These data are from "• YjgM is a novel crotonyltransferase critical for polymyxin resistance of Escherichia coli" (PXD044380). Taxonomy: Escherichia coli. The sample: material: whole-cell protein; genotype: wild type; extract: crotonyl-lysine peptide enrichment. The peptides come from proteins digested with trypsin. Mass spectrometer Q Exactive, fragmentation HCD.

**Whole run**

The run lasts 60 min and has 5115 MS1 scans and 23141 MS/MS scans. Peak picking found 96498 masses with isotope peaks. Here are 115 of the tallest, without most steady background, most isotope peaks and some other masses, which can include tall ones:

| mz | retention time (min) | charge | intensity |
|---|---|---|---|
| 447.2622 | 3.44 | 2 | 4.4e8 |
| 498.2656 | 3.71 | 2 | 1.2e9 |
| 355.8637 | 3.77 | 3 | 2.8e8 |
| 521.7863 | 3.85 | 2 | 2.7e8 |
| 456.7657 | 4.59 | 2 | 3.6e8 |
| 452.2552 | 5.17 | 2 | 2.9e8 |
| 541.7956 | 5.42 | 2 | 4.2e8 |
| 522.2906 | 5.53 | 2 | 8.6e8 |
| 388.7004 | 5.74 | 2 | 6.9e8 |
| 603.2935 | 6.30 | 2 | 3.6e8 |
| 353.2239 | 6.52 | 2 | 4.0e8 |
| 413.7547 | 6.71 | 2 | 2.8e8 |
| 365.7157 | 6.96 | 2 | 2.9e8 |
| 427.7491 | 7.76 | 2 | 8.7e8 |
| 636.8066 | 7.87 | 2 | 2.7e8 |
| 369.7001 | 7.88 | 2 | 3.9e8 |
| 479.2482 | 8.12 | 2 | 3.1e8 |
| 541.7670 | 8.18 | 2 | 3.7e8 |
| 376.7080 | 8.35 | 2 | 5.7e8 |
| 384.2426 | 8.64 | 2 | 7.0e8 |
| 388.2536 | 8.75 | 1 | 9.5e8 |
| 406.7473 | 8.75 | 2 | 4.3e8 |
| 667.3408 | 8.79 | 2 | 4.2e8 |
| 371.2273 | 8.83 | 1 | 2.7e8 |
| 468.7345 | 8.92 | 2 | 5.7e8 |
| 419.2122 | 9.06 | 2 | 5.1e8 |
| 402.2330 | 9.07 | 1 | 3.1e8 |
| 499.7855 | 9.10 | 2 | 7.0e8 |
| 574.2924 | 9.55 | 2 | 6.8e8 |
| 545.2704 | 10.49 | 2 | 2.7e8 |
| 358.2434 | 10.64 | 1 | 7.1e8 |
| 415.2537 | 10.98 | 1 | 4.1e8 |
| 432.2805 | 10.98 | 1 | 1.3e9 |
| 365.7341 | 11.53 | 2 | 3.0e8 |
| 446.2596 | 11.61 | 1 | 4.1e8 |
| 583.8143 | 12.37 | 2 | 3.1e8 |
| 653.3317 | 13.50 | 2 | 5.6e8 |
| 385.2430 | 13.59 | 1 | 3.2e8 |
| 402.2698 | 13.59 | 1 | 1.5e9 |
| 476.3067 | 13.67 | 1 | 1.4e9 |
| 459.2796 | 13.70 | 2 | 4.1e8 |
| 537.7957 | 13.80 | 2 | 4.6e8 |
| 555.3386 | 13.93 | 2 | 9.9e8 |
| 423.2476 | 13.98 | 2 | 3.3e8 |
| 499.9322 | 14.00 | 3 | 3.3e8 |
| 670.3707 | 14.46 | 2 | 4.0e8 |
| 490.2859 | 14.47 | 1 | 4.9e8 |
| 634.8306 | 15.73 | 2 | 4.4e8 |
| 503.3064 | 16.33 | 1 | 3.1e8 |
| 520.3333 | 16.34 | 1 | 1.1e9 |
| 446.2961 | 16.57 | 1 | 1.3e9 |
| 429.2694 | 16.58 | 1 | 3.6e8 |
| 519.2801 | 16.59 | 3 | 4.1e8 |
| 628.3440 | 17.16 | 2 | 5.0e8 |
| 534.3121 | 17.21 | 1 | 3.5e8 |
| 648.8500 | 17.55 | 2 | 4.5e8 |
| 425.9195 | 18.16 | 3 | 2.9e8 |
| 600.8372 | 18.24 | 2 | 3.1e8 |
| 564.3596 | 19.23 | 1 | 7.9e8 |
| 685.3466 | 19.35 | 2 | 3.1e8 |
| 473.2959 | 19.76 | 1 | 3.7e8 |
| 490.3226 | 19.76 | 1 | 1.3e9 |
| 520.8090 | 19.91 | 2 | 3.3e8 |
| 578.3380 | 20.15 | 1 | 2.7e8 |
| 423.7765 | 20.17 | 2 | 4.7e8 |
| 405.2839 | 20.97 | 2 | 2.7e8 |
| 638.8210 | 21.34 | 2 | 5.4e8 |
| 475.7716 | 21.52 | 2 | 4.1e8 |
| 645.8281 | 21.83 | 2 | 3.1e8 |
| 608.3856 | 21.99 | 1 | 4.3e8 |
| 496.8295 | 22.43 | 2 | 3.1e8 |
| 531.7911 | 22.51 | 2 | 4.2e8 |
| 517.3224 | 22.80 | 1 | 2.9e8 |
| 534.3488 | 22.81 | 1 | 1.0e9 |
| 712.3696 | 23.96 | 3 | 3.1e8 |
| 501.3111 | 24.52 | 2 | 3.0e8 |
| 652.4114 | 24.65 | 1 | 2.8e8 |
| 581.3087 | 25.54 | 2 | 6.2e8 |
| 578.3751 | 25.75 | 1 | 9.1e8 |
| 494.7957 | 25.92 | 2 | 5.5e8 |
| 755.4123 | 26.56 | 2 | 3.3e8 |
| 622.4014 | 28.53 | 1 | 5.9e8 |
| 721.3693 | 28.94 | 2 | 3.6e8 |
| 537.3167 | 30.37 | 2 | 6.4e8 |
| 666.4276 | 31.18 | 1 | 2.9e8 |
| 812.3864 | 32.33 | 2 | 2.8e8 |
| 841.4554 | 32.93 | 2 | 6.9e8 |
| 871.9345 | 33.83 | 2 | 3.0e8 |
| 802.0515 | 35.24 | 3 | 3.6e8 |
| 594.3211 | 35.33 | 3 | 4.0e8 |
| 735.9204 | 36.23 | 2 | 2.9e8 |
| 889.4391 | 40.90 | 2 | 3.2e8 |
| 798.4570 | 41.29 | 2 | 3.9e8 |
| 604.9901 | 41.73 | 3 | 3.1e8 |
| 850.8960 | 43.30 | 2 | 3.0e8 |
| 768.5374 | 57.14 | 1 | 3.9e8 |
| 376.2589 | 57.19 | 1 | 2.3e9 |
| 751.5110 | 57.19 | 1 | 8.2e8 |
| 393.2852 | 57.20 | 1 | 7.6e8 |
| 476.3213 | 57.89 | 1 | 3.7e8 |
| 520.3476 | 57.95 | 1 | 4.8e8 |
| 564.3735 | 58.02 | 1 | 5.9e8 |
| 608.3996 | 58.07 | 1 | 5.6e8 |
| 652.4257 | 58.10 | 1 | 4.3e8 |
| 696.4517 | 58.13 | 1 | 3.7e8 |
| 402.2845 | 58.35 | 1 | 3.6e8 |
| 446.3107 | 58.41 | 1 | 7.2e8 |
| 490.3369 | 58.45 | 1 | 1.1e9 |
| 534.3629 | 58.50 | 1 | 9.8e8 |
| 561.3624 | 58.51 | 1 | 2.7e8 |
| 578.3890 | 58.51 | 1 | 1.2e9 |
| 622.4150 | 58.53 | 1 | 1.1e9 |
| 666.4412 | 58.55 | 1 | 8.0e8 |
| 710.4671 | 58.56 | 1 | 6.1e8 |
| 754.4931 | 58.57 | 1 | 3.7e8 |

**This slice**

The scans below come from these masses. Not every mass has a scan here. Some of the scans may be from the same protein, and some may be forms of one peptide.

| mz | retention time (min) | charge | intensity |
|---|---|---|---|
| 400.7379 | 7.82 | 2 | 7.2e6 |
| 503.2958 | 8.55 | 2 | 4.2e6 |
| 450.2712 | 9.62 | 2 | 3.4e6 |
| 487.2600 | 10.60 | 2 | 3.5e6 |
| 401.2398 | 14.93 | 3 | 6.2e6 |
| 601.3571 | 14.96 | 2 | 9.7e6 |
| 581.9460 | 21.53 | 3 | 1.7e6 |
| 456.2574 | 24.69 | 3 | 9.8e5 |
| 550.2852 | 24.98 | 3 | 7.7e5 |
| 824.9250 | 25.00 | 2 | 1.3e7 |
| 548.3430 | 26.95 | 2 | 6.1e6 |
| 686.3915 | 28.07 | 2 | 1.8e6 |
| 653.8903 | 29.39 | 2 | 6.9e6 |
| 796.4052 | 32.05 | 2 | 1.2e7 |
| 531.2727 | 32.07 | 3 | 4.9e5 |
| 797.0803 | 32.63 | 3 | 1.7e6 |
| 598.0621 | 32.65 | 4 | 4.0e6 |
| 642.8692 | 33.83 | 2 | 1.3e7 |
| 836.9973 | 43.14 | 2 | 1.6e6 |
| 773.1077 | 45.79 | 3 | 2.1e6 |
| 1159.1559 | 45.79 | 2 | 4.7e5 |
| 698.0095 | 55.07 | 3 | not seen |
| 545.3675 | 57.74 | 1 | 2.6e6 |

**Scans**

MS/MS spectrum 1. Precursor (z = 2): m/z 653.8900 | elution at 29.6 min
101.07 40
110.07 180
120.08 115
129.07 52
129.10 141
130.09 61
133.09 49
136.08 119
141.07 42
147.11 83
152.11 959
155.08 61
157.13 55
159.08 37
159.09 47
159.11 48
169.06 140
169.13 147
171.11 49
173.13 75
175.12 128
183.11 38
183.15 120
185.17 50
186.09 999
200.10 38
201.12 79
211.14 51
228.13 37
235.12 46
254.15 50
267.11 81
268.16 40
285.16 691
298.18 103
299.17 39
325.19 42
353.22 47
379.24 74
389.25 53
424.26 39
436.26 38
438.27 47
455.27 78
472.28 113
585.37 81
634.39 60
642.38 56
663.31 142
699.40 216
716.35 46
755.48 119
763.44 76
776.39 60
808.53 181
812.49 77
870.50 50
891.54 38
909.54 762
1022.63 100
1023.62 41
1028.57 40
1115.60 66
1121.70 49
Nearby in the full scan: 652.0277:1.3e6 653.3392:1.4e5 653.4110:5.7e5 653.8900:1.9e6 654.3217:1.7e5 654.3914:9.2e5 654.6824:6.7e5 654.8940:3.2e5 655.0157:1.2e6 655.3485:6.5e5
Match: GQVLPIGGLK(+68.03)EK
Assignment confidence: very high, 99%
Source protein: Lon protease (lon, P0A9M0)
Assigned peaks:
* 101.07 = imm Q
* 129.10 = y1-H2O
* 130.09 = y1-NH3
* 147.11 = y1
* 169.06 = b2-NH3
* 171.11 = internal-IG
* 183.15 = internal-LP-CO
* 186.09 = b2
* 211.14 = internal-LP
* 228.13 = internal-QV
* 268.16 = internal-PIG
* 285.16 = b3
* 325.19 = internal-PIGG
* 424.26 = internal-GGLK(+68.03)
* 438.27 = internal-QVLP
* 455.27 = y8^2
* 472.28 = y3
* 634.39 = internal-PIGGLK(+68.03)
* 642.38 = y5
* 699.40 = y6
* 812.49 = y7
* 891.54 = y8-H2O
* 909.54 = y8
* 1022.63 = y9
* 1121.70 = y10

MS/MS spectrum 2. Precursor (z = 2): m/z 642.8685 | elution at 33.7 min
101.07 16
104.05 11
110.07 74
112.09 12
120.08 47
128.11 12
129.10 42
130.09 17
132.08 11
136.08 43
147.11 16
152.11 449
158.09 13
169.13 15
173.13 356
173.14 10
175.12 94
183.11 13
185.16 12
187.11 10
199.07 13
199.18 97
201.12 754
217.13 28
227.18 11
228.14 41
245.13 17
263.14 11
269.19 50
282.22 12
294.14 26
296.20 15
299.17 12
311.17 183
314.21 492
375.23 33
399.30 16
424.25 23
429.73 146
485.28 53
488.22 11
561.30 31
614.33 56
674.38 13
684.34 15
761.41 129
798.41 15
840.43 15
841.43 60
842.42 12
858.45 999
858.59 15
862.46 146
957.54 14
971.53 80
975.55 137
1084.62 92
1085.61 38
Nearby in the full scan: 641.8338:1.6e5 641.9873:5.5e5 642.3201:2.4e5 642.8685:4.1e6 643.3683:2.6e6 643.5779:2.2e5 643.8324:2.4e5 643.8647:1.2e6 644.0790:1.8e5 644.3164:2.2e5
Match: TVLIPFENK(+68.03)R
Assignment confidence: very high, 99%
Source protein: Lon protease (lon, P0A9M0)
Assigned peaks:
* 112.09 = imm R-NH3
* 120.08 = imm F
* 158.09 = y1-NH3
* 173.13 = a2
* 175.12 = y1
* 183.11 = b2-H2O
* 199.18 = internal-LI-CO
* 201.12 = b2
* 217.13 = internal-PF-CO
* 227.18 = internal-LI
* 245.13 = internal-PF
* 296.20 = b3-H2O
* 311.17 = internal-NK(+68.03)
* 314.21 = b3
* 429.73 = y6^2
* 485.28 = y3
* 614.33 = y4
* 684.34 = internal-PFENK(+68.03)
* 841.43 = y6-NH3
* 858.45 = y6
* 971.53 = y7
* 1084.62 = y8

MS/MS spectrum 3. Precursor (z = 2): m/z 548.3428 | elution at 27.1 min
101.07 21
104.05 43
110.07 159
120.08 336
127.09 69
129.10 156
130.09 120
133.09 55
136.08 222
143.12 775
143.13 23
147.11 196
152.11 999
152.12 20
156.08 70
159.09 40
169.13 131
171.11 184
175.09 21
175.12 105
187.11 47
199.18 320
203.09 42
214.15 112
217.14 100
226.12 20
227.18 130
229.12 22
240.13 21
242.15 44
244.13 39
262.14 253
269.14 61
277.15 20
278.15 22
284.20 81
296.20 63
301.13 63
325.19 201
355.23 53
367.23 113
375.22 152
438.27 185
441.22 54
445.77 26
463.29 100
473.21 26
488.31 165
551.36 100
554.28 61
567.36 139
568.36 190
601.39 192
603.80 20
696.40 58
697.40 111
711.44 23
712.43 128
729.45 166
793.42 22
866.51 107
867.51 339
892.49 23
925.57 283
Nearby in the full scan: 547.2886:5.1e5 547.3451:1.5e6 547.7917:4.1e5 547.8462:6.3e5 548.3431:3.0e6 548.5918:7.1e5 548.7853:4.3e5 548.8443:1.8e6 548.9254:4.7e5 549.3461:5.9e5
Match: AVK(+68.03)QLLLDK
Assignment confidence: very high, 99%
Source protein: Lon protease (lon, P0A9M0)
Assigned peaks:
* 101.07 = imm Q
* 129.10 = y1-H2O
* 130.09 = y1-NH3
* 143.12 = a2
* 147.11 = y1
* 171.11 = b2
* 244.13 = y2-H2O
* 262.14 = y2
* 355.23 = internal-QLL
* 367.23 = b3
* 375.22 = y3
* 438.27 = internal-K(+68.03)QL
* 463.29 = y7^2
* 488.31 = y4
* 551.36 = internal-K(+68.03)QLL
* 601.39 = y5
* 711.44 = y6-H2O
* 712.43 = y6-NH3
* 729.45 = y6
* 925.57 = y7

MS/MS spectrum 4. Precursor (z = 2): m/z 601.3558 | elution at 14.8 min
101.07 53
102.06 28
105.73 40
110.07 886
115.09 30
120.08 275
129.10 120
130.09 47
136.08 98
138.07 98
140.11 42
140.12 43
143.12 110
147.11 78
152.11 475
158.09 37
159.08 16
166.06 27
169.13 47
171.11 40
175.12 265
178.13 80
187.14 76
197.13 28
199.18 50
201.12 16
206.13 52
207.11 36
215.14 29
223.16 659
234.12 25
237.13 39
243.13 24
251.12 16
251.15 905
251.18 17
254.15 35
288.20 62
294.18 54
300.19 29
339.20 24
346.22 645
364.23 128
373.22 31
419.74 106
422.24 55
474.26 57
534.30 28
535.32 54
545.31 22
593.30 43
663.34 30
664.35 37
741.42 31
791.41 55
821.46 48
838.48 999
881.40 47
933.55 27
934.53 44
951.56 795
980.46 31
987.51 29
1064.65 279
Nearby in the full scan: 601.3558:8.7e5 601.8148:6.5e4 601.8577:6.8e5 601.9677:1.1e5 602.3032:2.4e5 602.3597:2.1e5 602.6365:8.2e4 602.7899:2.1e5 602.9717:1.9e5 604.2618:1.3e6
Match: HLLPK(+68.03)QIER
Assignment confidence: very high, 99%
Source protein: Lon protease (lon, P0A9M0)
Assigned peaks:
* 101.07 = imm Q
* 102.06 = imm E
* 110.07 = imm H
* 158.09 = y1-NH3
* 175.12 = y1
* 215.14 = internal-IE-CO
* 223.16 = a2
* 243.13 = internal-IE
* 251.15 = b2
* 294.18 = internal-PK(+68.03)
* 346.22 = b3-H2O
* 364.23 = b3
* 419.74 = y6^2
* 422.24 = internal-PK(+68.03)Q
* 535.32 = internal-LPK(+68.03)Q
* 545.31 = y4
* 741.42 = y5
* 838.48 = y6
* 933.55 = y7-H2O
* 934.53 = y7-NH3
* 951.56 = y7
* 1064.65 = y8

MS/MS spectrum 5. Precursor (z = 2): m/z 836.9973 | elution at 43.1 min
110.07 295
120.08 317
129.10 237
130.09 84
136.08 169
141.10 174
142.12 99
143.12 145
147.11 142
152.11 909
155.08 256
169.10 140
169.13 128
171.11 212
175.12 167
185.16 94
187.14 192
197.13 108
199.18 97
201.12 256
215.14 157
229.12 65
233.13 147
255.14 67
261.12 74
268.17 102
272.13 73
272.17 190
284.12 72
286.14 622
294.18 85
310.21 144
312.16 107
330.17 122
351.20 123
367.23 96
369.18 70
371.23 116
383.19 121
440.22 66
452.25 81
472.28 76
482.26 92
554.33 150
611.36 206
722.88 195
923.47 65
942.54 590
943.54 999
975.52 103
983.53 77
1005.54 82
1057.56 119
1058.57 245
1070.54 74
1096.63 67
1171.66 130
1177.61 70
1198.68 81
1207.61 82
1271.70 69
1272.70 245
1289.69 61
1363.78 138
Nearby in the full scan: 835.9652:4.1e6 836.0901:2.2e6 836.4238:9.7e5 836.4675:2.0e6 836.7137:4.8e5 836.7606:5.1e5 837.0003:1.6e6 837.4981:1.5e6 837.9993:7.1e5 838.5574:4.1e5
Match: IK(+68.03)GPILC(+57.02)LVGPPGVGK
Assignment confidence: high, 90%
Source protein: Lon protease (lon, P0A9M0)
Assigned peaks:
* 129.10 = y1-H2O
* 130.09 = y1-NH3
* 147.11 = y1
* 310.21 = b2
* 367.23 = b3
* 554.33 = y6
* 611.36 = y7
* 983.53 = y10
* 1096.63 = y11
* 1363.78 = y14

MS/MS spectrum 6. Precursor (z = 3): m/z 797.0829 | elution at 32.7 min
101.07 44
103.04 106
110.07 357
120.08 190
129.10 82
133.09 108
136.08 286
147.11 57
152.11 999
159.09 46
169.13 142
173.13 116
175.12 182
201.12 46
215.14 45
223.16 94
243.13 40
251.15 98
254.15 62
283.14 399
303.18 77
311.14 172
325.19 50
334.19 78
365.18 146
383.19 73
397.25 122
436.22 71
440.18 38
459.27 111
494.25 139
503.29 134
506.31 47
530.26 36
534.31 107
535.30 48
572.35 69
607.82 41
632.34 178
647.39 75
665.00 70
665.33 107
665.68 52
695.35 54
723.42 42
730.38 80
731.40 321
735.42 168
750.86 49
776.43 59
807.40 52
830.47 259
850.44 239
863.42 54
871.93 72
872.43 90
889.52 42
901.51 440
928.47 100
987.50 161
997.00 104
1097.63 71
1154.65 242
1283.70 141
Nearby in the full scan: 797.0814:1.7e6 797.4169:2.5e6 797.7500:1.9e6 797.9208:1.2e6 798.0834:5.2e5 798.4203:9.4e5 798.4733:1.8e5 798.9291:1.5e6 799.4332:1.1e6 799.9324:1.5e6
Match: SLK(+68.03)HIEINGDNLHDYLGVQR
Assignment confidence: very high, 99%
Source protein: Lon protease (lon, P0A9M0)
Assigned peaks:
* 101.07 = imm Q
* 110.07 = imm H
* 136.08 = imm Y
* 173.13 = a2
* 175.12 = y1
* 201.12 = b2
* 303.18 = y2
* 397.25 = b3
* 459.27 = y4
* 494.25 = y8^2
* 506.31 = a4
* 534.31 = b4
* 572.35 = y5
* 607.82 = y10^2
* 647.39 = b5
* 665.00 = y17^3
* 665.33 = y11^2
* 730.38 = y18^3
* 735.42 = y6
* 750.86 = y13^2
* 776.43 = b6
* 807.40 = y14^2
* 850.44 = y7
* 863.42 = y15-NH3^2
* 871.93 = y15^2
* 872.43 = y15^2+i
* 889.52 = b7
* 928.47 = y16^2
* 987.50 = y8
* 997.00 = y17^2

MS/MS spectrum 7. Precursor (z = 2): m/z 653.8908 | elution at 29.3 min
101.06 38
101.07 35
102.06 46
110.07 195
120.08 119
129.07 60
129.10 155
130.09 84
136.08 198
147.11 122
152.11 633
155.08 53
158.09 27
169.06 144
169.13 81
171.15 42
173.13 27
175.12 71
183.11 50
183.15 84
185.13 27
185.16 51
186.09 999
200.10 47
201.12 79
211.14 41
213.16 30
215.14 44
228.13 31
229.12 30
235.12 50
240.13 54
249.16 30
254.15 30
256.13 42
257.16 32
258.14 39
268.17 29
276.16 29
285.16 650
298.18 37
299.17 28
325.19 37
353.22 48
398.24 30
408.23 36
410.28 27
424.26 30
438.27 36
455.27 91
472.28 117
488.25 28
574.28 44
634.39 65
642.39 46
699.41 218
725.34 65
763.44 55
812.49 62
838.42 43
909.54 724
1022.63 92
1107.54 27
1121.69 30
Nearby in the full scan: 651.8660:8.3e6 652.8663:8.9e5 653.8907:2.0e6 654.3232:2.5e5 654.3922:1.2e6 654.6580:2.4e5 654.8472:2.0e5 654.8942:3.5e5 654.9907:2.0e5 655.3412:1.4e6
Same precursor as scan 1 and at about the same time. Recurring here: that scan's y3, y5, y6, y7, y8, y8^2, y9 and y10.
Match: GQVLPIGGLK(+68.03)EK
Assignment confidence: very high, 99%
Source protein: Lon protease (lon, P0A9M0)
Assigned peaks:
* 101.07 = imm Q
* 102.06 = imm E
* 129.10 = y1-H2O
* 130.09 = y1-NH3
* 147.11 = y1
* 158.09 = a2
* 169.06 = b2-NH3
* 183.15 = internal-LP-CO
* 185.16 = internal-VL-CO
* 186.09 = b2
* 211.14 = internal-LP
* 213.16 = internal-VL
* 228.13 = internal-QV
* 257.16 = a3
* 258.14 = y2-H2O
* 268.17 = internal-PIG
* 276.16 = y2
* 285.16 = b3
* 325.19 = internal-PIGG
* 398.24 = b4
* 424.26 = internal-GGLK(+68.03)
* 438.27 = internal-QVLP
* 455.27 = y8^2
* 472.28 = y3
* 634.39 = internal-PIGGLK(+68.03)
* 642.39 = y5
* 699.41 = y6
* 812.49 = y7
* 909.54 = y8
* 1022.63 = y9
* 1121.69 = y10

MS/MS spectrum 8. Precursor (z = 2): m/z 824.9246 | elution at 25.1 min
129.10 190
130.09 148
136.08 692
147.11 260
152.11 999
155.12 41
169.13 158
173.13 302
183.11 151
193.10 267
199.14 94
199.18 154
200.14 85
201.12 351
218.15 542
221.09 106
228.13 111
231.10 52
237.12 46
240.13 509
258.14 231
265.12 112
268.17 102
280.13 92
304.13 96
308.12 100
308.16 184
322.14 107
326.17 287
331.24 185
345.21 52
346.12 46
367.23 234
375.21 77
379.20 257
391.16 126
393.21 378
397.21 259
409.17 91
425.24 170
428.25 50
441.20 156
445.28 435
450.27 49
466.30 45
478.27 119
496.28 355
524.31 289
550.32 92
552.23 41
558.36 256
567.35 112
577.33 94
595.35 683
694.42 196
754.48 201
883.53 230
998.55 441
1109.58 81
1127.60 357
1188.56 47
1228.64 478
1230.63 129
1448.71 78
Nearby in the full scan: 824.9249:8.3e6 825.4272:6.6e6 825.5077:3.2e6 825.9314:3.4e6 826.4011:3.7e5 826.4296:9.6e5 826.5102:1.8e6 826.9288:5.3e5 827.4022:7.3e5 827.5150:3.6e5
Match: LSGYTEDEK(+68.03)LNIAK
Assignment confidence: very high, 99%
Source protein: Lon protease (lon, P0A9M0)
Assigned peaks:
* 129.10 = y1-H2O
* 130.09 = y1-NH3
* 136.08 = imm Y
* 147.11 = y1
* 173.13 = a2
* 183.11 = b2-H2O
* 193.10 = internal-GY-CO
* 200.14 = y2-H2O
* 201.12 = b2
* 218.15 = y2
* 221.09 = internal-GY
* 228.13 = internal-LN
* 231.10 = internal-TE
* 237.12 = internal-YT-CO
* 240.13 = b3-H2O
* 258.14 = b3
* 265.12 = internal-YT
* 304.13 = internal-GYT-H2O
* 308.12 = internal-SGY
* 308.16 = internal-EK(+68.03)-H2O
* 322.14 = internal-GYT
* 326.17 = internal-EK(+68.03)
* 331.24 = y3
* 346.12 = internal-TED
* 409.17 = internal-SGYT
* 428.25 = y4-NH3
* 441.20 = internal-DEK(+68.03)
* 445.28 = y4
* 558.36 = y5
* 754.48 = y6
* 883.53 = y7
* 998.55 = y8
* 1127.60 = y9
* 1228.64 = y10

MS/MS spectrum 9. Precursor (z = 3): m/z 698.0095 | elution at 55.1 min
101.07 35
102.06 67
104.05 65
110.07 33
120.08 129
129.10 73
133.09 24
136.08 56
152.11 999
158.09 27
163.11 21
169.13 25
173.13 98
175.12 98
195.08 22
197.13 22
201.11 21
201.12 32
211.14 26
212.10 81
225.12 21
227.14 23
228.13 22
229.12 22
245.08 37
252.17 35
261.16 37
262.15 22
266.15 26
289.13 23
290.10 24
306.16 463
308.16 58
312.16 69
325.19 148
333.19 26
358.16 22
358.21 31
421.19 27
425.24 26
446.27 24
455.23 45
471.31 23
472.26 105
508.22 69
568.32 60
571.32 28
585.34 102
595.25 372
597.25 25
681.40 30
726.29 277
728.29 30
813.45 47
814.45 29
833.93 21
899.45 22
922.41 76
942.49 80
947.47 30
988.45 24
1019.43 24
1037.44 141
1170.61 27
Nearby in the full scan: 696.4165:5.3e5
Match: NPLFLLDEIDK(+68.03)MSSDMR
Assignment confidence: very high, 99%
Source protein: Lon protease (lon, P0A9M0)
Assigned peaks:
* 102.06 = imm E
* 104.05 = imm M
* 120.08 = imm F
* 158.09 = y1-NH3
* 175.12 = y1
* 195.08 = b2-NH3
* 201.12 = internal-LD-CO
* 211.14 = internal-PL
* 212.10 = b2
* 229.12 = internal-LD
* 245.08 = internal-DE
* 261.16 = internal-LF
* 289.13 = y2-NH3
* 290.10 = internal-SSD
* 306.16 = y2
* 308.16 = b3-NH3
* 312.16 = internal-DK(+68.03)
* 325.19 = b3
* 358.16 = internal-LDE
* 358.21 = internal-PLF
* 421.19 = y3
* 425.24 = internal-IDK(+68.03)
* 455.23 = b4-NH3
* 472.26 = b4
* 508.22 = y4
* 568.32 = b5-NH3
* 585.34 = b5
* 595.25 = y5
* 681.40 = b6-NH3
* 726.29 = y6
* 813.45 = b7
* 922.41 = y7
* 942.49 = b8
* 1019.43 = y8-H2O
* 1037.44 = y8
* 1170.61 = b10

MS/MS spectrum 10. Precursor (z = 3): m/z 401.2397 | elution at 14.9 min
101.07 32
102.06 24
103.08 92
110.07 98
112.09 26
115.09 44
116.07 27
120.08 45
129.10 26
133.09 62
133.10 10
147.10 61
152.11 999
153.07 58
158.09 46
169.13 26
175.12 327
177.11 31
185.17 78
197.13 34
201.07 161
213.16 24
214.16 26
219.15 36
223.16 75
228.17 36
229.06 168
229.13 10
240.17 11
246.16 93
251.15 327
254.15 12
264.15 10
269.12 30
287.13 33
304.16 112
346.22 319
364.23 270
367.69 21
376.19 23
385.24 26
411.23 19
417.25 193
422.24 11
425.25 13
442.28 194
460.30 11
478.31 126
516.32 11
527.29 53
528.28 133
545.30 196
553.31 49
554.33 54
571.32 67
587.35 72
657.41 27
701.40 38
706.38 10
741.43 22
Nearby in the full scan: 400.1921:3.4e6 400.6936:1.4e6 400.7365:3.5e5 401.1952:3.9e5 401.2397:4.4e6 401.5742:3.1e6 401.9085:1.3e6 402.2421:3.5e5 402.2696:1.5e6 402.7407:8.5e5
Same neutral mass as scan 4, at another charge and at about the same time. The peaks in common include that scan's b2, b3, y1, y4 and y5.
Match: HLLPK(+68.03)QIER
Assignment confidence: very high, 99%
Source protein: Lon protease (lon, P0A9M0)
Assigned peaks:
* 101.07 = imm Q
* 102.06 = imm E
* 110.07 = imm H
* 112.09 = imm R-NH3
* 158.09 = y1-NH3
* 175.12 = y1
* 223.16 = a2
* 251.15 = b2
* 264.15 = y4-H2O^2
* 287.13 = y2-NH3
* 304.16 = y2
* 346.22 = b3-H2O
* 364.23 = b3
* 411.23 = y6-NH3^2
* 417.25 = y3
* 422.24 = internal-PK(+68.03)Q
* 527.29 = y4-H2O
* 528.28 = y4-NH3
* 545.30 = y4
* 657.41 = b5
* 741.43 = y5

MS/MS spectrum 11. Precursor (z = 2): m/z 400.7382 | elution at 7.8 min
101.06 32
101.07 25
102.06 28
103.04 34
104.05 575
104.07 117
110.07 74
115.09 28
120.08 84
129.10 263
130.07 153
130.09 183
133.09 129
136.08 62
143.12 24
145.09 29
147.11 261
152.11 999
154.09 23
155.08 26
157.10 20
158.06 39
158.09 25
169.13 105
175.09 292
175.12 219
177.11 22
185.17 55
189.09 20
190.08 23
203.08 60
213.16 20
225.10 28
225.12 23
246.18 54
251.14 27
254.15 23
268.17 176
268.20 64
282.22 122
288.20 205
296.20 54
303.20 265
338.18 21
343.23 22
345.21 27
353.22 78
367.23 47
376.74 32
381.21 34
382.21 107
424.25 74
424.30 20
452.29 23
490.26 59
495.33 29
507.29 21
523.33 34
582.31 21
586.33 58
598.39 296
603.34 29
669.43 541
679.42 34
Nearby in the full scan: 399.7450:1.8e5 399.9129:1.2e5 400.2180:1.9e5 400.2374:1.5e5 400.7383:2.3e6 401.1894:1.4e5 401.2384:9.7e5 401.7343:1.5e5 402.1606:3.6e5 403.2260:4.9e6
Match: MAK(+68.03)VGVK
Assignment confidence: moderate, 80%
Source protein: Lon protease (lon, P0A9M0), if the peptide is right
Assigned peaks:
* 104.05 = imm M
* 129.10 = y1-H2O
* 130.09 = y1-NH3
* 147.11 = y1
* 175.09 = a2
* 203.08 = b2
* 246.18 = y2
* 303.20 = y3
* 353.22 = internal-K(+68.03)VG
* 367.23 = internal-AK(+68.03)V
* 598.39 = y5
* 669.43 = y6

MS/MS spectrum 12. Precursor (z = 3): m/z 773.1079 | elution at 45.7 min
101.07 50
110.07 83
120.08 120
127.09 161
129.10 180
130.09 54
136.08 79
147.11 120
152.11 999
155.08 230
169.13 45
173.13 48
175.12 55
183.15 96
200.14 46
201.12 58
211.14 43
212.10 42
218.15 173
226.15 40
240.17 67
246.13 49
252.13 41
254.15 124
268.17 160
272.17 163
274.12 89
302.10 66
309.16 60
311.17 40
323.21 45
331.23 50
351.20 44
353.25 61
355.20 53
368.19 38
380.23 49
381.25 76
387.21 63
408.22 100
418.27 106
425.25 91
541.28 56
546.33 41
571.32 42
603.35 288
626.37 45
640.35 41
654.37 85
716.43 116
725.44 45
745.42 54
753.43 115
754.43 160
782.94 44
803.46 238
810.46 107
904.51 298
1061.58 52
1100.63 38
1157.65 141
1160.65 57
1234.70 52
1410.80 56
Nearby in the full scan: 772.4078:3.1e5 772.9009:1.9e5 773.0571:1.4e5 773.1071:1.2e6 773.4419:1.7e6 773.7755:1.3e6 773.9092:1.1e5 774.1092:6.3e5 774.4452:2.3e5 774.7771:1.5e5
Match: GPILC(+57.02)LVGPPGVGK(+68.03)TSLGQSIAK
Assignment confidence: high, 90%
Source protein: Lon protease (lon, P0A9M0)
Assigned peaks:
* 101.07 = imm Q
* 127.09 = a2
* 129.10 = y1-H2O
* 130.09 = y1-NH3
* 147.11 = y1
* 155.08 = b2
* 183.15 = internal-PI-CO
* 200.14 = y2-H2O
* 201.12 = y2-NH3
* 211.14 = internal-PI
* 218.15 = y2
* 226.15 = internal-GK(+68.03)-CO
* 240.17 = a3
* 246.13 = internal-LC(+57.02)-CO
* 252.13 = internal-GPP
* 254.15 = internal-GK(+68.03)
* 268.17 = b3
* 274.12 = internal-LC(+57.02)
* 309.16 = internal-GPPG
* 311.17 = internal-PGVG
* 331.23 = y3
* 351.20 = internal-VGPP
* 353.25 = a4
* 355.20 = internal-GK(+68.03)T
* 381.25 = b4
* 387.21 = internal-ILC(+57.02)
* 408.22 = internal-PPGVG
* 418.27 = y4
* 541.28 = b5
* 546.33 = y5
* 603.35 = y6
* 626.37 = a6
* 654.37 = b6
* 716.43 = y7
* 725.44 = a7
* 745.42 = y15-H2O^2
* 753.43 = b7
* 754.43 = y15^2
* 782.94 = y16^2
* 803.46 = y8
* 810.46 = b8
* 904.51 = y9
* 1061.58 = b11
* 1100.63 = y10
* 1157.65 = y11
* 1160.65 = b12
* 1410.80 = y14

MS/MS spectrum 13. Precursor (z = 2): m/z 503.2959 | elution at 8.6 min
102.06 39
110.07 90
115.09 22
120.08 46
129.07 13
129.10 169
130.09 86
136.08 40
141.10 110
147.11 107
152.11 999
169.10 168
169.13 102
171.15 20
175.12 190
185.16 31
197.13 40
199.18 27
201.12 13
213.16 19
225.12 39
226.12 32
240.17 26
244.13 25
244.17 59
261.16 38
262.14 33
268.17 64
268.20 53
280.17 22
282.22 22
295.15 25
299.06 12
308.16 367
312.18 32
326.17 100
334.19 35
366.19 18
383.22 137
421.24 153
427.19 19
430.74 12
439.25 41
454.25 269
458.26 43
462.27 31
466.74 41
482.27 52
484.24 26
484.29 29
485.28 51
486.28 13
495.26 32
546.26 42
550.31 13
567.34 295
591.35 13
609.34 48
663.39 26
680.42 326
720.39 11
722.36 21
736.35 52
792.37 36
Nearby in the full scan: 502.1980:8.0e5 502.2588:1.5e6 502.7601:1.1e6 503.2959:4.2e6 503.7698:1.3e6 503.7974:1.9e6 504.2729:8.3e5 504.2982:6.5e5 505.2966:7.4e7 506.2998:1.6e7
Match: EK(+68.03)LLAAHR
Assignment confidence: very high, 99%
Source protein: Lon protease (lon, P0A9M0)
Assigned peaks:
* 102.06 = a1
* 110.07 = imm H
* 175.12 = y1
* 295.15 = y2-NH3
* 308.16 = b2-H2O
* 312.18 = y2
* 326.17 = b2
* 366.19 = y3-NH3
* 383.22 = y3
* 421.24 = b3-H2O
* 439.25 = b3
* 454.25 = y4
* 550.31 = y5-NH3
* 567.34 = y5
* 663.39 = y6-NH3
* 680.42 = y6

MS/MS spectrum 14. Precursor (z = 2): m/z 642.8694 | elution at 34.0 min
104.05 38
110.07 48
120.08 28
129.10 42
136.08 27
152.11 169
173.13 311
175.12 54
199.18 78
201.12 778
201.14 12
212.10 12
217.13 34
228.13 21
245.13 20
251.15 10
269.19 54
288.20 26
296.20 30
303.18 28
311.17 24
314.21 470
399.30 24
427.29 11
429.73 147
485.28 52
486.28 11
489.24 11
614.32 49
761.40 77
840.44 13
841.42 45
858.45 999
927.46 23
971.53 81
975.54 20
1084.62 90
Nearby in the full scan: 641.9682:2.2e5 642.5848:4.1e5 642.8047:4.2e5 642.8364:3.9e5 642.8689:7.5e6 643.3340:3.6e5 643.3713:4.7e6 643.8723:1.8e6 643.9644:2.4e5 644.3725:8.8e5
Same precursor as scan 2 and at about the same time. The peaks in common include scan 2's b3, y1, y3, y4, y6, y6^2, y7 and y8.
Match: TVLIPFENK(+68.03)R
Assignment confidence: very high, 99%
Source protein: Lon protease (lon, P0A9M0)
Assigned peaks:
* 120.08 = imm F
* 173.13 = a2
* 175.12 = y1
* 201.12 = b2
* 217.13 = internal-PF-CO
* 245.13 = internal-PF
* 296.20 = b3-H2O
* 311.17 = internal-NK(+68.03)
* 314.21 = b3
* 399.30 = a4
* 427.29 = b4
* 429.73 = y6^2
* 485.28 = y3
* 614.32 = y4
* 761.40 = y5
* 840.44 = y6-H2O
* 841.42 = y6-NH3
* 858.45 = y6
* 971.53 = y7
* 1084.62 = y8

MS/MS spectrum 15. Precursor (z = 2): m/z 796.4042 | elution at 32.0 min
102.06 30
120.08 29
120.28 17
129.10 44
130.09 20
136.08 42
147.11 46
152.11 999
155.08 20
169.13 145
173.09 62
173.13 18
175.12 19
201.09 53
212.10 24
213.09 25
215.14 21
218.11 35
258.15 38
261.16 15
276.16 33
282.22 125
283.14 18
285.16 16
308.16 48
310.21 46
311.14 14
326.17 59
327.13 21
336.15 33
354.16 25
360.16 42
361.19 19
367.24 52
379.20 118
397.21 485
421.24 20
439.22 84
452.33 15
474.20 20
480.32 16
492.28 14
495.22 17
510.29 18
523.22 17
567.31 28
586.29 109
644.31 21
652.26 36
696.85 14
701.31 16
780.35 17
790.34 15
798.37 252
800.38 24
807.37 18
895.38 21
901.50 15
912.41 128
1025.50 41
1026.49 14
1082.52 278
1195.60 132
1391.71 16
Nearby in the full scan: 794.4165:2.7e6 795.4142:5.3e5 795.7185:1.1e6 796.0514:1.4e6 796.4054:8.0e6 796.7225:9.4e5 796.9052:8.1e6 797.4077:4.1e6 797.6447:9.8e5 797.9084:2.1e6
Match: AEK(+68.03)LGINPDFYEK
Assignment confidence: very high, 99%
Source protein: Lon protease (lon, P0A9M0)
Assigned peaks:
* 102.06 = imm E
* 120.08 = imm F
* 129.10 = y1-H2O
* 130.09 = y1-NH3
* 136.08 = imm Y
* 147.11 = y1
* 173.09 = a2
* 201.09 = b2
* 212.10 = internal-NP
* 213.09 = internal-PD
* 258.15 = y2-H2O
* 276.16 = y2
* 282.22 = internal-K(+68.03)L-CO
* 283.14 = internal-FY-CO
* 285.16 = internal-GIN
* 308.16 = internal-EK(+68.03)-H2O
* 310.21 = internal-K(+68.03)L
* 311.14 = internal-FY
* 326.17 = internal-EK(+68.03)
* 327.13 = internal-NPD
* 360.16 = internal-PDF
* 367.24 = internal-K(+68.03)LG
* 379.20 = b3-H2O
* 397.21 = b3
* 439.22 = y3
* 474.20 = internal-NPDF
* 480.32 = internal-K(+68.03)LGI
* 492.28 = b4-H2O
* 510.29 = b4
* 523.22 = internal-PDFY
* 567.31 = b5
* 586.29 = y4
* 652.26 = internal-PDFYE
* 701.31 = y5
* 780.35 = y6-H2O
* 798.37 = y6
* 895.38 = y7-NH3
* 912.41 = y7
* 1025.50 = y8
* 1082.52 = y9
* 1195.60 = y10
* 1391.71 = y11

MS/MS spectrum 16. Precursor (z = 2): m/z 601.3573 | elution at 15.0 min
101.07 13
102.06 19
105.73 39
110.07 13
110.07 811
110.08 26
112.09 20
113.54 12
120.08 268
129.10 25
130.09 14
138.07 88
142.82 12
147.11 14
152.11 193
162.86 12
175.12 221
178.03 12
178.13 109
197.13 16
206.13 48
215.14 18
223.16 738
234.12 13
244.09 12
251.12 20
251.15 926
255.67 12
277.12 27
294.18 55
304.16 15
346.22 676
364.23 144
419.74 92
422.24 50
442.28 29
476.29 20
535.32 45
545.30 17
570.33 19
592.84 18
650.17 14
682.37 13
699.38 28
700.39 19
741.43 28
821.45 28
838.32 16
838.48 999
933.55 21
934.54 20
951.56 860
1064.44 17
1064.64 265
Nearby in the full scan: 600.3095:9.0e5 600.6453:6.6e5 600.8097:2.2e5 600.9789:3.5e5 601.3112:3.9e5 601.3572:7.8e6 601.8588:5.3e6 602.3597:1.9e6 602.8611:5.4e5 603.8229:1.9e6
Same neutral mass as scan 10, in a different charge state and at about the same time. Shared peaks include scan 10's b2, b3, y1, y2, y4 and y5.
Match: HLLPK(+68.03)QIER
Assignment confidence: very high, 99%
Source protein: Lon protease (lon, P0A9M0)
Assigned peaks:
* 101.07 = imm Q
* 102.06 = imm E
* 110.07 = imm H
* 112.09 = imm R-NH3
* 175.12 = y1
* 223.16 = a2
* 251.15 = b2
* 294.18 = internal-PK(+68.03)
* 304.16 = y2
* 346.22 = b3-H2O
* 364.23 = b3
* 419.74 = y6^2
* 422.24 = internal-PK(+68.03)Q
* 476.29 = y7^2
* 535.32 = internal-LPK(+68.03)Q
* 545.30 = y4
* 592.84 = precursor-NH3^2
* 741.43 = y5
* 821.45 = y6-NH3
* 838.48 = y6
* 933.55 = y7-H2O
* 934.54 = y7-NH3
* 951.56 = y7
* 1064.64 = y8

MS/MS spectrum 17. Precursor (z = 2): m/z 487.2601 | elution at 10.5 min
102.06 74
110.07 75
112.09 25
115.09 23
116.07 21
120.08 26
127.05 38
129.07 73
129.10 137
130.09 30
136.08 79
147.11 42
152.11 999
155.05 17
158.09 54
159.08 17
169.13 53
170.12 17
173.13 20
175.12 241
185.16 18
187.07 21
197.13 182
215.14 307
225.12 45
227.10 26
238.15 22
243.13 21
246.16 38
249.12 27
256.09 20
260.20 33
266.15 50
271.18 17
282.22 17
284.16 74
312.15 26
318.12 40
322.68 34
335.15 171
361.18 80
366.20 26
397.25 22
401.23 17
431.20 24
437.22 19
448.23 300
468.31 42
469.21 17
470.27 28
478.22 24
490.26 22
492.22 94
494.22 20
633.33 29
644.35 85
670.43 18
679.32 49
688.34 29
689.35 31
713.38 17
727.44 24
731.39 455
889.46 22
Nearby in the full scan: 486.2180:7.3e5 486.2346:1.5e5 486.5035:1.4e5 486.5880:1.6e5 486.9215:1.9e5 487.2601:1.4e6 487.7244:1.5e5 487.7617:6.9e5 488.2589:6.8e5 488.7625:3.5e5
Match: EISK(+68.03)LC(+57.02)R
Assignment confidence: very high, 99%
Source protein: Lon protease (lon, P0A9M0)
Assigned peaks:
* 102.06 = a1
* 112.09 = imm R-NH3
* 158.09 = y1-NH3
* 175.12 = y1
* 215.14 = a2
* 225.12 = b2-H2O
* 243.13 = b2
* 266.15 = internal-SK(+68.03)-H2O
* 284.16 = internal-SK(+68.03)
* 312.15 = b3-H2O
* 318.12 = y2-NH3
* 322.68 = y4^2
* 335.15 = y2
* 366.20 = y5^2
* 397.25 = internal-ISK(+68.03)
* 431.20 = y3-NH3
* 448.23 = y3
* 644.35 = y4
* 713.38 = y5-H2O
* 731.39 = y5

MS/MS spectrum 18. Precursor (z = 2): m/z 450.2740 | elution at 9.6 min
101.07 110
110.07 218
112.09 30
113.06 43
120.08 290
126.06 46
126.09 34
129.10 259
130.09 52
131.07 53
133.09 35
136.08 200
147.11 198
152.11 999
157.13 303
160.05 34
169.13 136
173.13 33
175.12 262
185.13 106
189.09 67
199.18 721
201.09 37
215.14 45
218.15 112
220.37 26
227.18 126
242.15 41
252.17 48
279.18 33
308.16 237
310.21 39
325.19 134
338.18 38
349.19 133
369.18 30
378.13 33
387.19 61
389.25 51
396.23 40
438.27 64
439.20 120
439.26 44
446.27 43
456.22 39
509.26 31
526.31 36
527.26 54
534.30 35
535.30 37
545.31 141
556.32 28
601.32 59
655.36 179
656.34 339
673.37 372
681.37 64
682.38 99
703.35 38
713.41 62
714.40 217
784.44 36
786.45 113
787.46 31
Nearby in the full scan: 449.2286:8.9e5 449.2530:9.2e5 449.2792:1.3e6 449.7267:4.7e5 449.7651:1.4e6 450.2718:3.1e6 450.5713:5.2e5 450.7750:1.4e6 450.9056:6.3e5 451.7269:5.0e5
Match: LIQK(+68.03)MAK
Assignment confidence: very high, 99%
Source protein: Lon protease (lon, P0A9M0)
Assigned peaks:
* 101.07 = imm Q
* 129.10 = y1-H2O
* 130.09 = y1-NH3
* 147.11 = y1
* 199.18 = a2
* 218.15 = y2
* 227.18 = b2
* 349.19 = y3
* 438.27 = internal-IQK(+68.03)
* 527.26 = internal-QK(+68.03)MA
* 545.31 = y4
* 656.34 = y5-NH3
* 673.37 = y5
* 786.45 = y6

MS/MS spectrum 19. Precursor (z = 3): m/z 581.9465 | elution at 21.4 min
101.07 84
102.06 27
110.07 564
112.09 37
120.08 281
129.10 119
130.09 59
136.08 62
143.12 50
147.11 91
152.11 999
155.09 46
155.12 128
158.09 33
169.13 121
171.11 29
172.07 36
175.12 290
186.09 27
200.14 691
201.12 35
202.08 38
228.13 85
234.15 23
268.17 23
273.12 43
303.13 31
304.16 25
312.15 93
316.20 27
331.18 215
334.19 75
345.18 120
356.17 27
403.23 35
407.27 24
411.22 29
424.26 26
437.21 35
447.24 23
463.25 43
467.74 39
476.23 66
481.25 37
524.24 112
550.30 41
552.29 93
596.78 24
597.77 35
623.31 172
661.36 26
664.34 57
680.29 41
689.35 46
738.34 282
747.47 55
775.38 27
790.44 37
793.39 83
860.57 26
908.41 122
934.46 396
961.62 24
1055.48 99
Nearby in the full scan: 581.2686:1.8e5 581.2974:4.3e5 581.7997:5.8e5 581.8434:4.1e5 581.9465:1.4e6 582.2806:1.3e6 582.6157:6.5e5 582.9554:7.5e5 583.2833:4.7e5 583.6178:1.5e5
Match: HK(+68.03)FAHFDENFVER
Assignment confidence: very high, 99%
Source protein: HTH-type transcriptional regulator MalT (malT, Q8X701)
Assigned peaks:
* 102.06 = imm E
* 110.07 = imm H
* 112.09 = imm R-NH3
* 120.08 = imm F
* 158.09 = y1-NH3
* 175.12 = y1
* 304.16 = y2
* 334.19 = b2
* 345.18 = b5^2
* 356.17 = internal-FAH
* 403.23 = y3
* 463.25 = b3-H2O
* 476.23 = b7^2
* 481.25 = b3
* 550.30 = y4
* 552.29 = b4
* 596.78 = y9^2
* 597.77 = b9^2
* 661.36 = a5
* 664.34 = y5
* 689.35 = b5
* 775.38 = y6-H2O
* 793.39 = y6
* 908.41 = y7
* 1055.48 = y8

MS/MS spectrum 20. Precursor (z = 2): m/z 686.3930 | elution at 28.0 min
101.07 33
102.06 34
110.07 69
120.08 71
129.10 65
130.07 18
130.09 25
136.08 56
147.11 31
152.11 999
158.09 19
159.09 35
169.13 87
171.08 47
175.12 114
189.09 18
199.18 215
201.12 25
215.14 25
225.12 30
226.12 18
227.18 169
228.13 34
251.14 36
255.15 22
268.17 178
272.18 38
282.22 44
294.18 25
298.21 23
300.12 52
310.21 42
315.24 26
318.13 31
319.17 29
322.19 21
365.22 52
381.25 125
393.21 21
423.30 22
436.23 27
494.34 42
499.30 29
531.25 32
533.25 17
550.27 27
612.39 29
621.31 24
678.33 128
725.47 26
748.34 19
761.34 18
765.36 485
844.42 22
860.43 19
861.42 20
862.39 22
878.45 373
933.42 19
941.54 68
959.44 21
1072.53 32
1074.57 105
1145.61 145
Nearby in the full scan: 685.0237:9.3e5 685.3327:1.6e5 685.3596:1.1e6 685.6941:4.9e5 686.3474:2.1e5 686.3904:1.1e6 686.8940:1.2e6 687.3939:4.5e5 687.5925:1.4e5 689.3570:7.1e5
Match: LLAK(+68.03)LSGANNFR
Assignment confidence: very high, 99%
Source protein: HTH-type transcriptional regulator MalT (malT, Q8X701)
Assigned peaks:
* 120.08 = imm F
* 158.09 = y1-NH3
* 175.12 = y1
* 199.18 = a2
* 201.12 = internal-LS
* 227.18 = b2
* 268.17 = internal-AK(+68.03)
* 282.22 = internal-K(+68.03)L-CO
* 298.21 = b3
* 310.21 = internal-K(+68.03)L
* 322.19 = y2
* 381.25 = internal-LAK(+68.03)
* 436.23 = y3
* 494.34 = b4
* 533.25 = y4-NH3
* 550.27 = y4
* 621.31 = y5
* 678.33 = y6
* 748.34 = y7-NH3
* 765.36 = y7
* 861.42 = y8-NH3
* 878.45 = y8
* 1074.57 = y9
* 1145.61 = y10

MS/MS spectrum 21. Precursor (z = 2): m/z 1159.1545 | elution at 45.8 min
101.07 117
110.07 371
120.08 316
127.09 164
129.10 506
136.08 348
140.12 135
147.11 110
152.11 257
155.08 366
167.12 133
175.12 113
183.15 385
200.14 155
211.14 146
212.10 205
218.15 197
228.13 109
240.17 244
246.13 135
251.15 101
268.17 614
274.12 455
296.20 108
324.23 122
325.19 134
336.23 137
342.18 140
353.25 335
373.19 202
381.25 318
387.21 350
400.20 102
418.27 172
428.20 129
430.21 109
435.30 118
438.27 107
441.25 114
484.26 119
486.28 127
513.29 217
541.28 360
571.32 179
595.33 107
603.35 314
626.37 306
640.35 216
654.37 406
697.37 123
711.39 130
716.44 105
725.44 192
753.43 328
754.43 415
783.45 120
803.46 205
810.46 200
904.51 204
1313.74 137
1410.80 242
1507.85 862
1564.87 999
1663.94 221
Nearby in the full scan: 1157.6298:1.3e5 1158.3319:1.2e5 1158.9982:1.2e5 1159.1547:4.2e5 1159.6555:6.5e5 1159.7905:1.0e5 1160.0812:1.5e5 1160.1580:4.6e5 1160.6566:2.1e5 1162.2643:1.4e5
Same neutral mass as scan 12, in a different charge state and at about the same time. Recurring here: scan 12's y2, y4, y6, y7, y8, y9, y14 and y15^2.
Match: GPILC(+57.02)LVGPPGVGK(+68.03)TSLGQSIAK
Assignment confidence: very high, 99%
Source protein: Lon protease (lon, P0A9M0)
Assigned peaks:
* 101.07 = imm Q
* 127.09 = a2
* 129.10 = y1-H2O
* 147.11 = y1
* 155.08 = b2
* 183.15 = internal-PI-CO
* 200.14 = y2-H2O
* 211.14 = internal-PI
* 218.15 = y2
* 240.17 = a3
* 246.13 = internal-LC(+57.02)-CO
* 268.17 = b3
* 274.12 = internal-LC(+57.02)
* 324.23 = internal-PIL
* 353.25 = a4
* 373.19 = internal-C(+57.02)LV
* 381.25 = b4
* 387.21 = internal-ILC(+57.02)
* 418.27 = y4
* 430.21 = internal-C(+57.02)LVG
* 484.26 = internal-PILC(+57.02)
* 486.28 = internal-LC(+57.02)LV
* 513.29 = a5
* 541.28 = b5
* 603.35 = y6
* 626.37 = a6
* 654.37 = b6
* 716.44 = y7
* 725.44 = a7
* 753.43 = b7
* 754.43 = y15^2
* 803.46 = y8
* 810.46 = b8
* 904.51 = y9
* 1313.74 = y13
* 1410.80 = y14
* 1507.85 = y15
* 1564.87 = y16
* 1663.94 = y17

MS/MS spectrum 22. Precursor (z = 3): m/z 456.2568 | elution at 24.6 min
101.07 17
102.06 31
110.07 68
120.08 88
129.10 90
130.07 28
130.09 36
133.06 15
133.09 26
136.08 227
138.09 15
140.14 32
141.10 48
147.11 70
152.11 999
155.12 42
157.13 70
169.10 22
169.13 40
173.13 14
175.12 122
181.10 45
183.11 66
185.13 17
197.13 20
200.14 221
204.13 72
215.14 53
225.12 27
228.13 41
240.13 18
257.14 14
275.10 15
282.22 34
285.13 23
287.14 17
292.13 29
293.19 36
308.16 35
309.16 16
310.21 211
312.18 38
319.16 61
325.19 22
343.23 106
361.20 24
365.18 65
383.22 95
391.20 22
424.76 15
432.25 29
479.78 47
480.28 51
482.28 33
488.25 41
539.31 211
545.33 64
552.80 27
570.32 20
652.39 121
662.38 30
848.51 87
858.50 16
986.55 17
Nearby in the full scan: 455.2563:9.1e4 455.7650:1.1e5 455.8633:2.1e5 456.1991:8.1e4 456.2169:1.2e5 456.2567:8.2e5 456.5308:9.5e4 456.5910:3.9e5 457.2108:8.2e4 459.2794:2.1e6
Match: NLYQK(+68.03)LGVAHR
Assignment confidence: very high, 99%
Source protein: HTH-type transcriptional regulator MalT (malT, Q8X701)
Assigned peaks:
* 101.07 = imm Q
* 110.07 = imm H
* 136.08 = imm Y
* 175.12 = y1
* 200.14 = a2
* 228.13 = b2
* 312.18 = y2
* 383.22 = y3
* 391.20 = b3
* 424.76 = y7^2
* 480.28 = y8-NH3^2
* 482.28 = y4
* 488.25 = internal-YQK(+68.03)
* 539.31 = y5
* 570.32 = y9^2
* 652.39 = y6
* 848.51 = y7

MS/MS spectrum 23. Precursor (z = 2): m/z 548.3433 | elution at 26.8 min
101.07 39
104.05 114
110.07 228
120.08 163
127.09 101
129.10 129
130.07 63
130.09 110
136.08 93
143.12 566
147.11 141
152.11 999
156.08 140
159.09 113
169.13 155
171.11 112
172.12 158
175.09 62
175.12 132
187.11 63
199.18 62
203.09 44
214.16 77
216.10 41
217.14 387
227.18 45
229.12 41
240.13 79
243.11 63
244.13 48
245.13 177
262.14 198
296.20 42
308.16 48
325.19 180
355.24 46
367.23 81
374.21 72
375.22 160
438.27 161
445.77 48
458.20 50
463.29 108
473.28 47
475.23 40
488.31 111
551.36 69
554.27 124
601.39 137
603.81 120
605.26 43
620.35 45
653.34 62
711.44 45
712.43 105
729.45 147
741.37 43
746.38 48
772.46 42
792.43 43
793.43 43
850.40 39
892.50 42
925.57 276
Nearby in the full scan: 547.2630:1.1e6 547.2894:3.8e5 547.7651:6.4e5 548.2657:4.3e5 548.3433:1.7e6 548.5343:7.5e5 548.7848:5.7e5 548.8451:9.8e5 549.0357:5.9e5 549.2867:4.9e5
The same precursor as scan 3 and at about the same time. The peaks in common include that scan's y1, y2, y3, y4, y5, y6, y7 and y7^2.
Match: AVK(+68.03)QLLLDK
Assignment confidence: very high, 99%
Source protein: Lon protease (lon, P0A9M0)
Assigned peaks:
* 101.07 = imm Q
* 129.10 = y1-H2O
* 130.09 = y1-NH3
* 143.12 = a2
* 147.11 = y1
* 171.11 = b2
* 244.13 = y2-H2O
* 262.14 = y2
* 355.24 = internal-QLL
* 367.23 = b3
* 375.22 = y3
* 438.27 = internal-K(+68.03)QL
* 463.29 = y7^2
* 488.31 = y4
* 551.36 = internal-K(+68.03)QLL
* 601.39 = y5
* 711.44 = y6-H2O
* 712.43 = y6-NH3
* 729.45 = y6
* 925.57 = y7

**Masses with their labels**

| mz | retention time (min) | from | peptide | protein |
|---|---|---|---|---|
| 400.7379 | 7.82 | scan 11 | MAK(+68.03)VGVK (uncertain) | lon, if the peptide is right |
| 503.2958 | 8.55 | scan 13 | EK(+68.03)LLAAHR | lon |
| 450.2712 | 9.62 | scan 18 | LIQK(+68.03)MAK | lon |
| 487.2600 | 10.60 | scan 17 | EISK(+68.03)LC(+57.02)R | lon |
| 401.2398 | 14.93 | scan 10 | HLLPK(+68.03)QIER | lon |
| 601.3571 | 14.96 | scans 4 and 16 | HLLPK(+68.03)QIER | lon |
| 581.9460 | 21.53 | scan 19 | HK(+68.03)FAHFDENFVER | malT |
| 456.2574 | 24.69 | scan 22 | NLYQK(+68.03)LGVAHR | malT |
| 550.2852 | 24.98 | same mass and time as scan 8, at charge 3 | LSGYTEDEK(+68.03)LNIAK | lon |
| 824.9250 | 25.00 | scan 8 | LSGYTEDEK(+68.03)LNIAK | lon |
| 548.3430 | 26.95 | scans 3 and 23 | AVK(+68.03)QLLLDK | lon |
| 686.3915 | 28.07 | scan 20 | LLAK(+68.03)LSGANNFR | malT |
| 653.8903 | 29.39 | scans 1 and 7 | GQVLPIGGLK(+68.03)EK | lon |
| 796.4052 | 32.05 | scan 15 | AEK(+68.03)LGINPDFYEK | lon |
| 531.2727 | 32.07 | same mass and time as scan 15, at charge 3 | AEK(+68.03)LGINPDFYEK | lon |
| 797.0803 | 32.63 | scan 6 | SLK(+68.03)HIEINGDNLHDYLGVQR | lon |
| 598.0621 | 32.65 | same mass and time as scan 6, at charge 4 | SLK(+68.03)HIEINGDNLHDYLGVQR | lon |
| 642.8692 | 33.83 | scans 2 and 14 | TVLIPFENK(+68.03)R | lon |
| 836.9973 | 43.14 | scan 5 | IK(+68.03)GPILC(+57.02)LVGPPGVGK | lon |
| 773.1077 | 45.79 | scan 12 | GPILC(+57.02)LVGPPGVGK(+68.03)TSLGQSIAK | lon |
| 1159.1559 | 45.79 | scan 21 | GPILC(+57.02)LVGPPGVGK(+68.03)TSLGQSIAK | lon |
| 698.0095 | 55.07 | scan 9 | NPLFLLDEIDK(+68.03)MSSDMR | lon |
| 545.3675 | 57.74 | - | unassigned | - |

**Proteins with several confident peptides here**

- Scans 1, 2, 3, 4, 5, 6, 7, 8, 9, 10, 12, 13, 14, 15, 16, 17, 18, 21 and 23: 13 peptides of Lon protease (lon, P0A9M0). These scans cover residues 347-371, 406-412, 417-433, 490-503, 505-513, 547-553, 555-583, 649-661, 711-728 and 733-742 of its 784 residues. Scan 11 may belong here too.
- Scans 19, 20 and 22: 3 peptides of HTH-type transcriptional regulator MalT (malT, Q8X701). These scans cover residues 22-33, 808-820 and 873-883 of its 901 residues.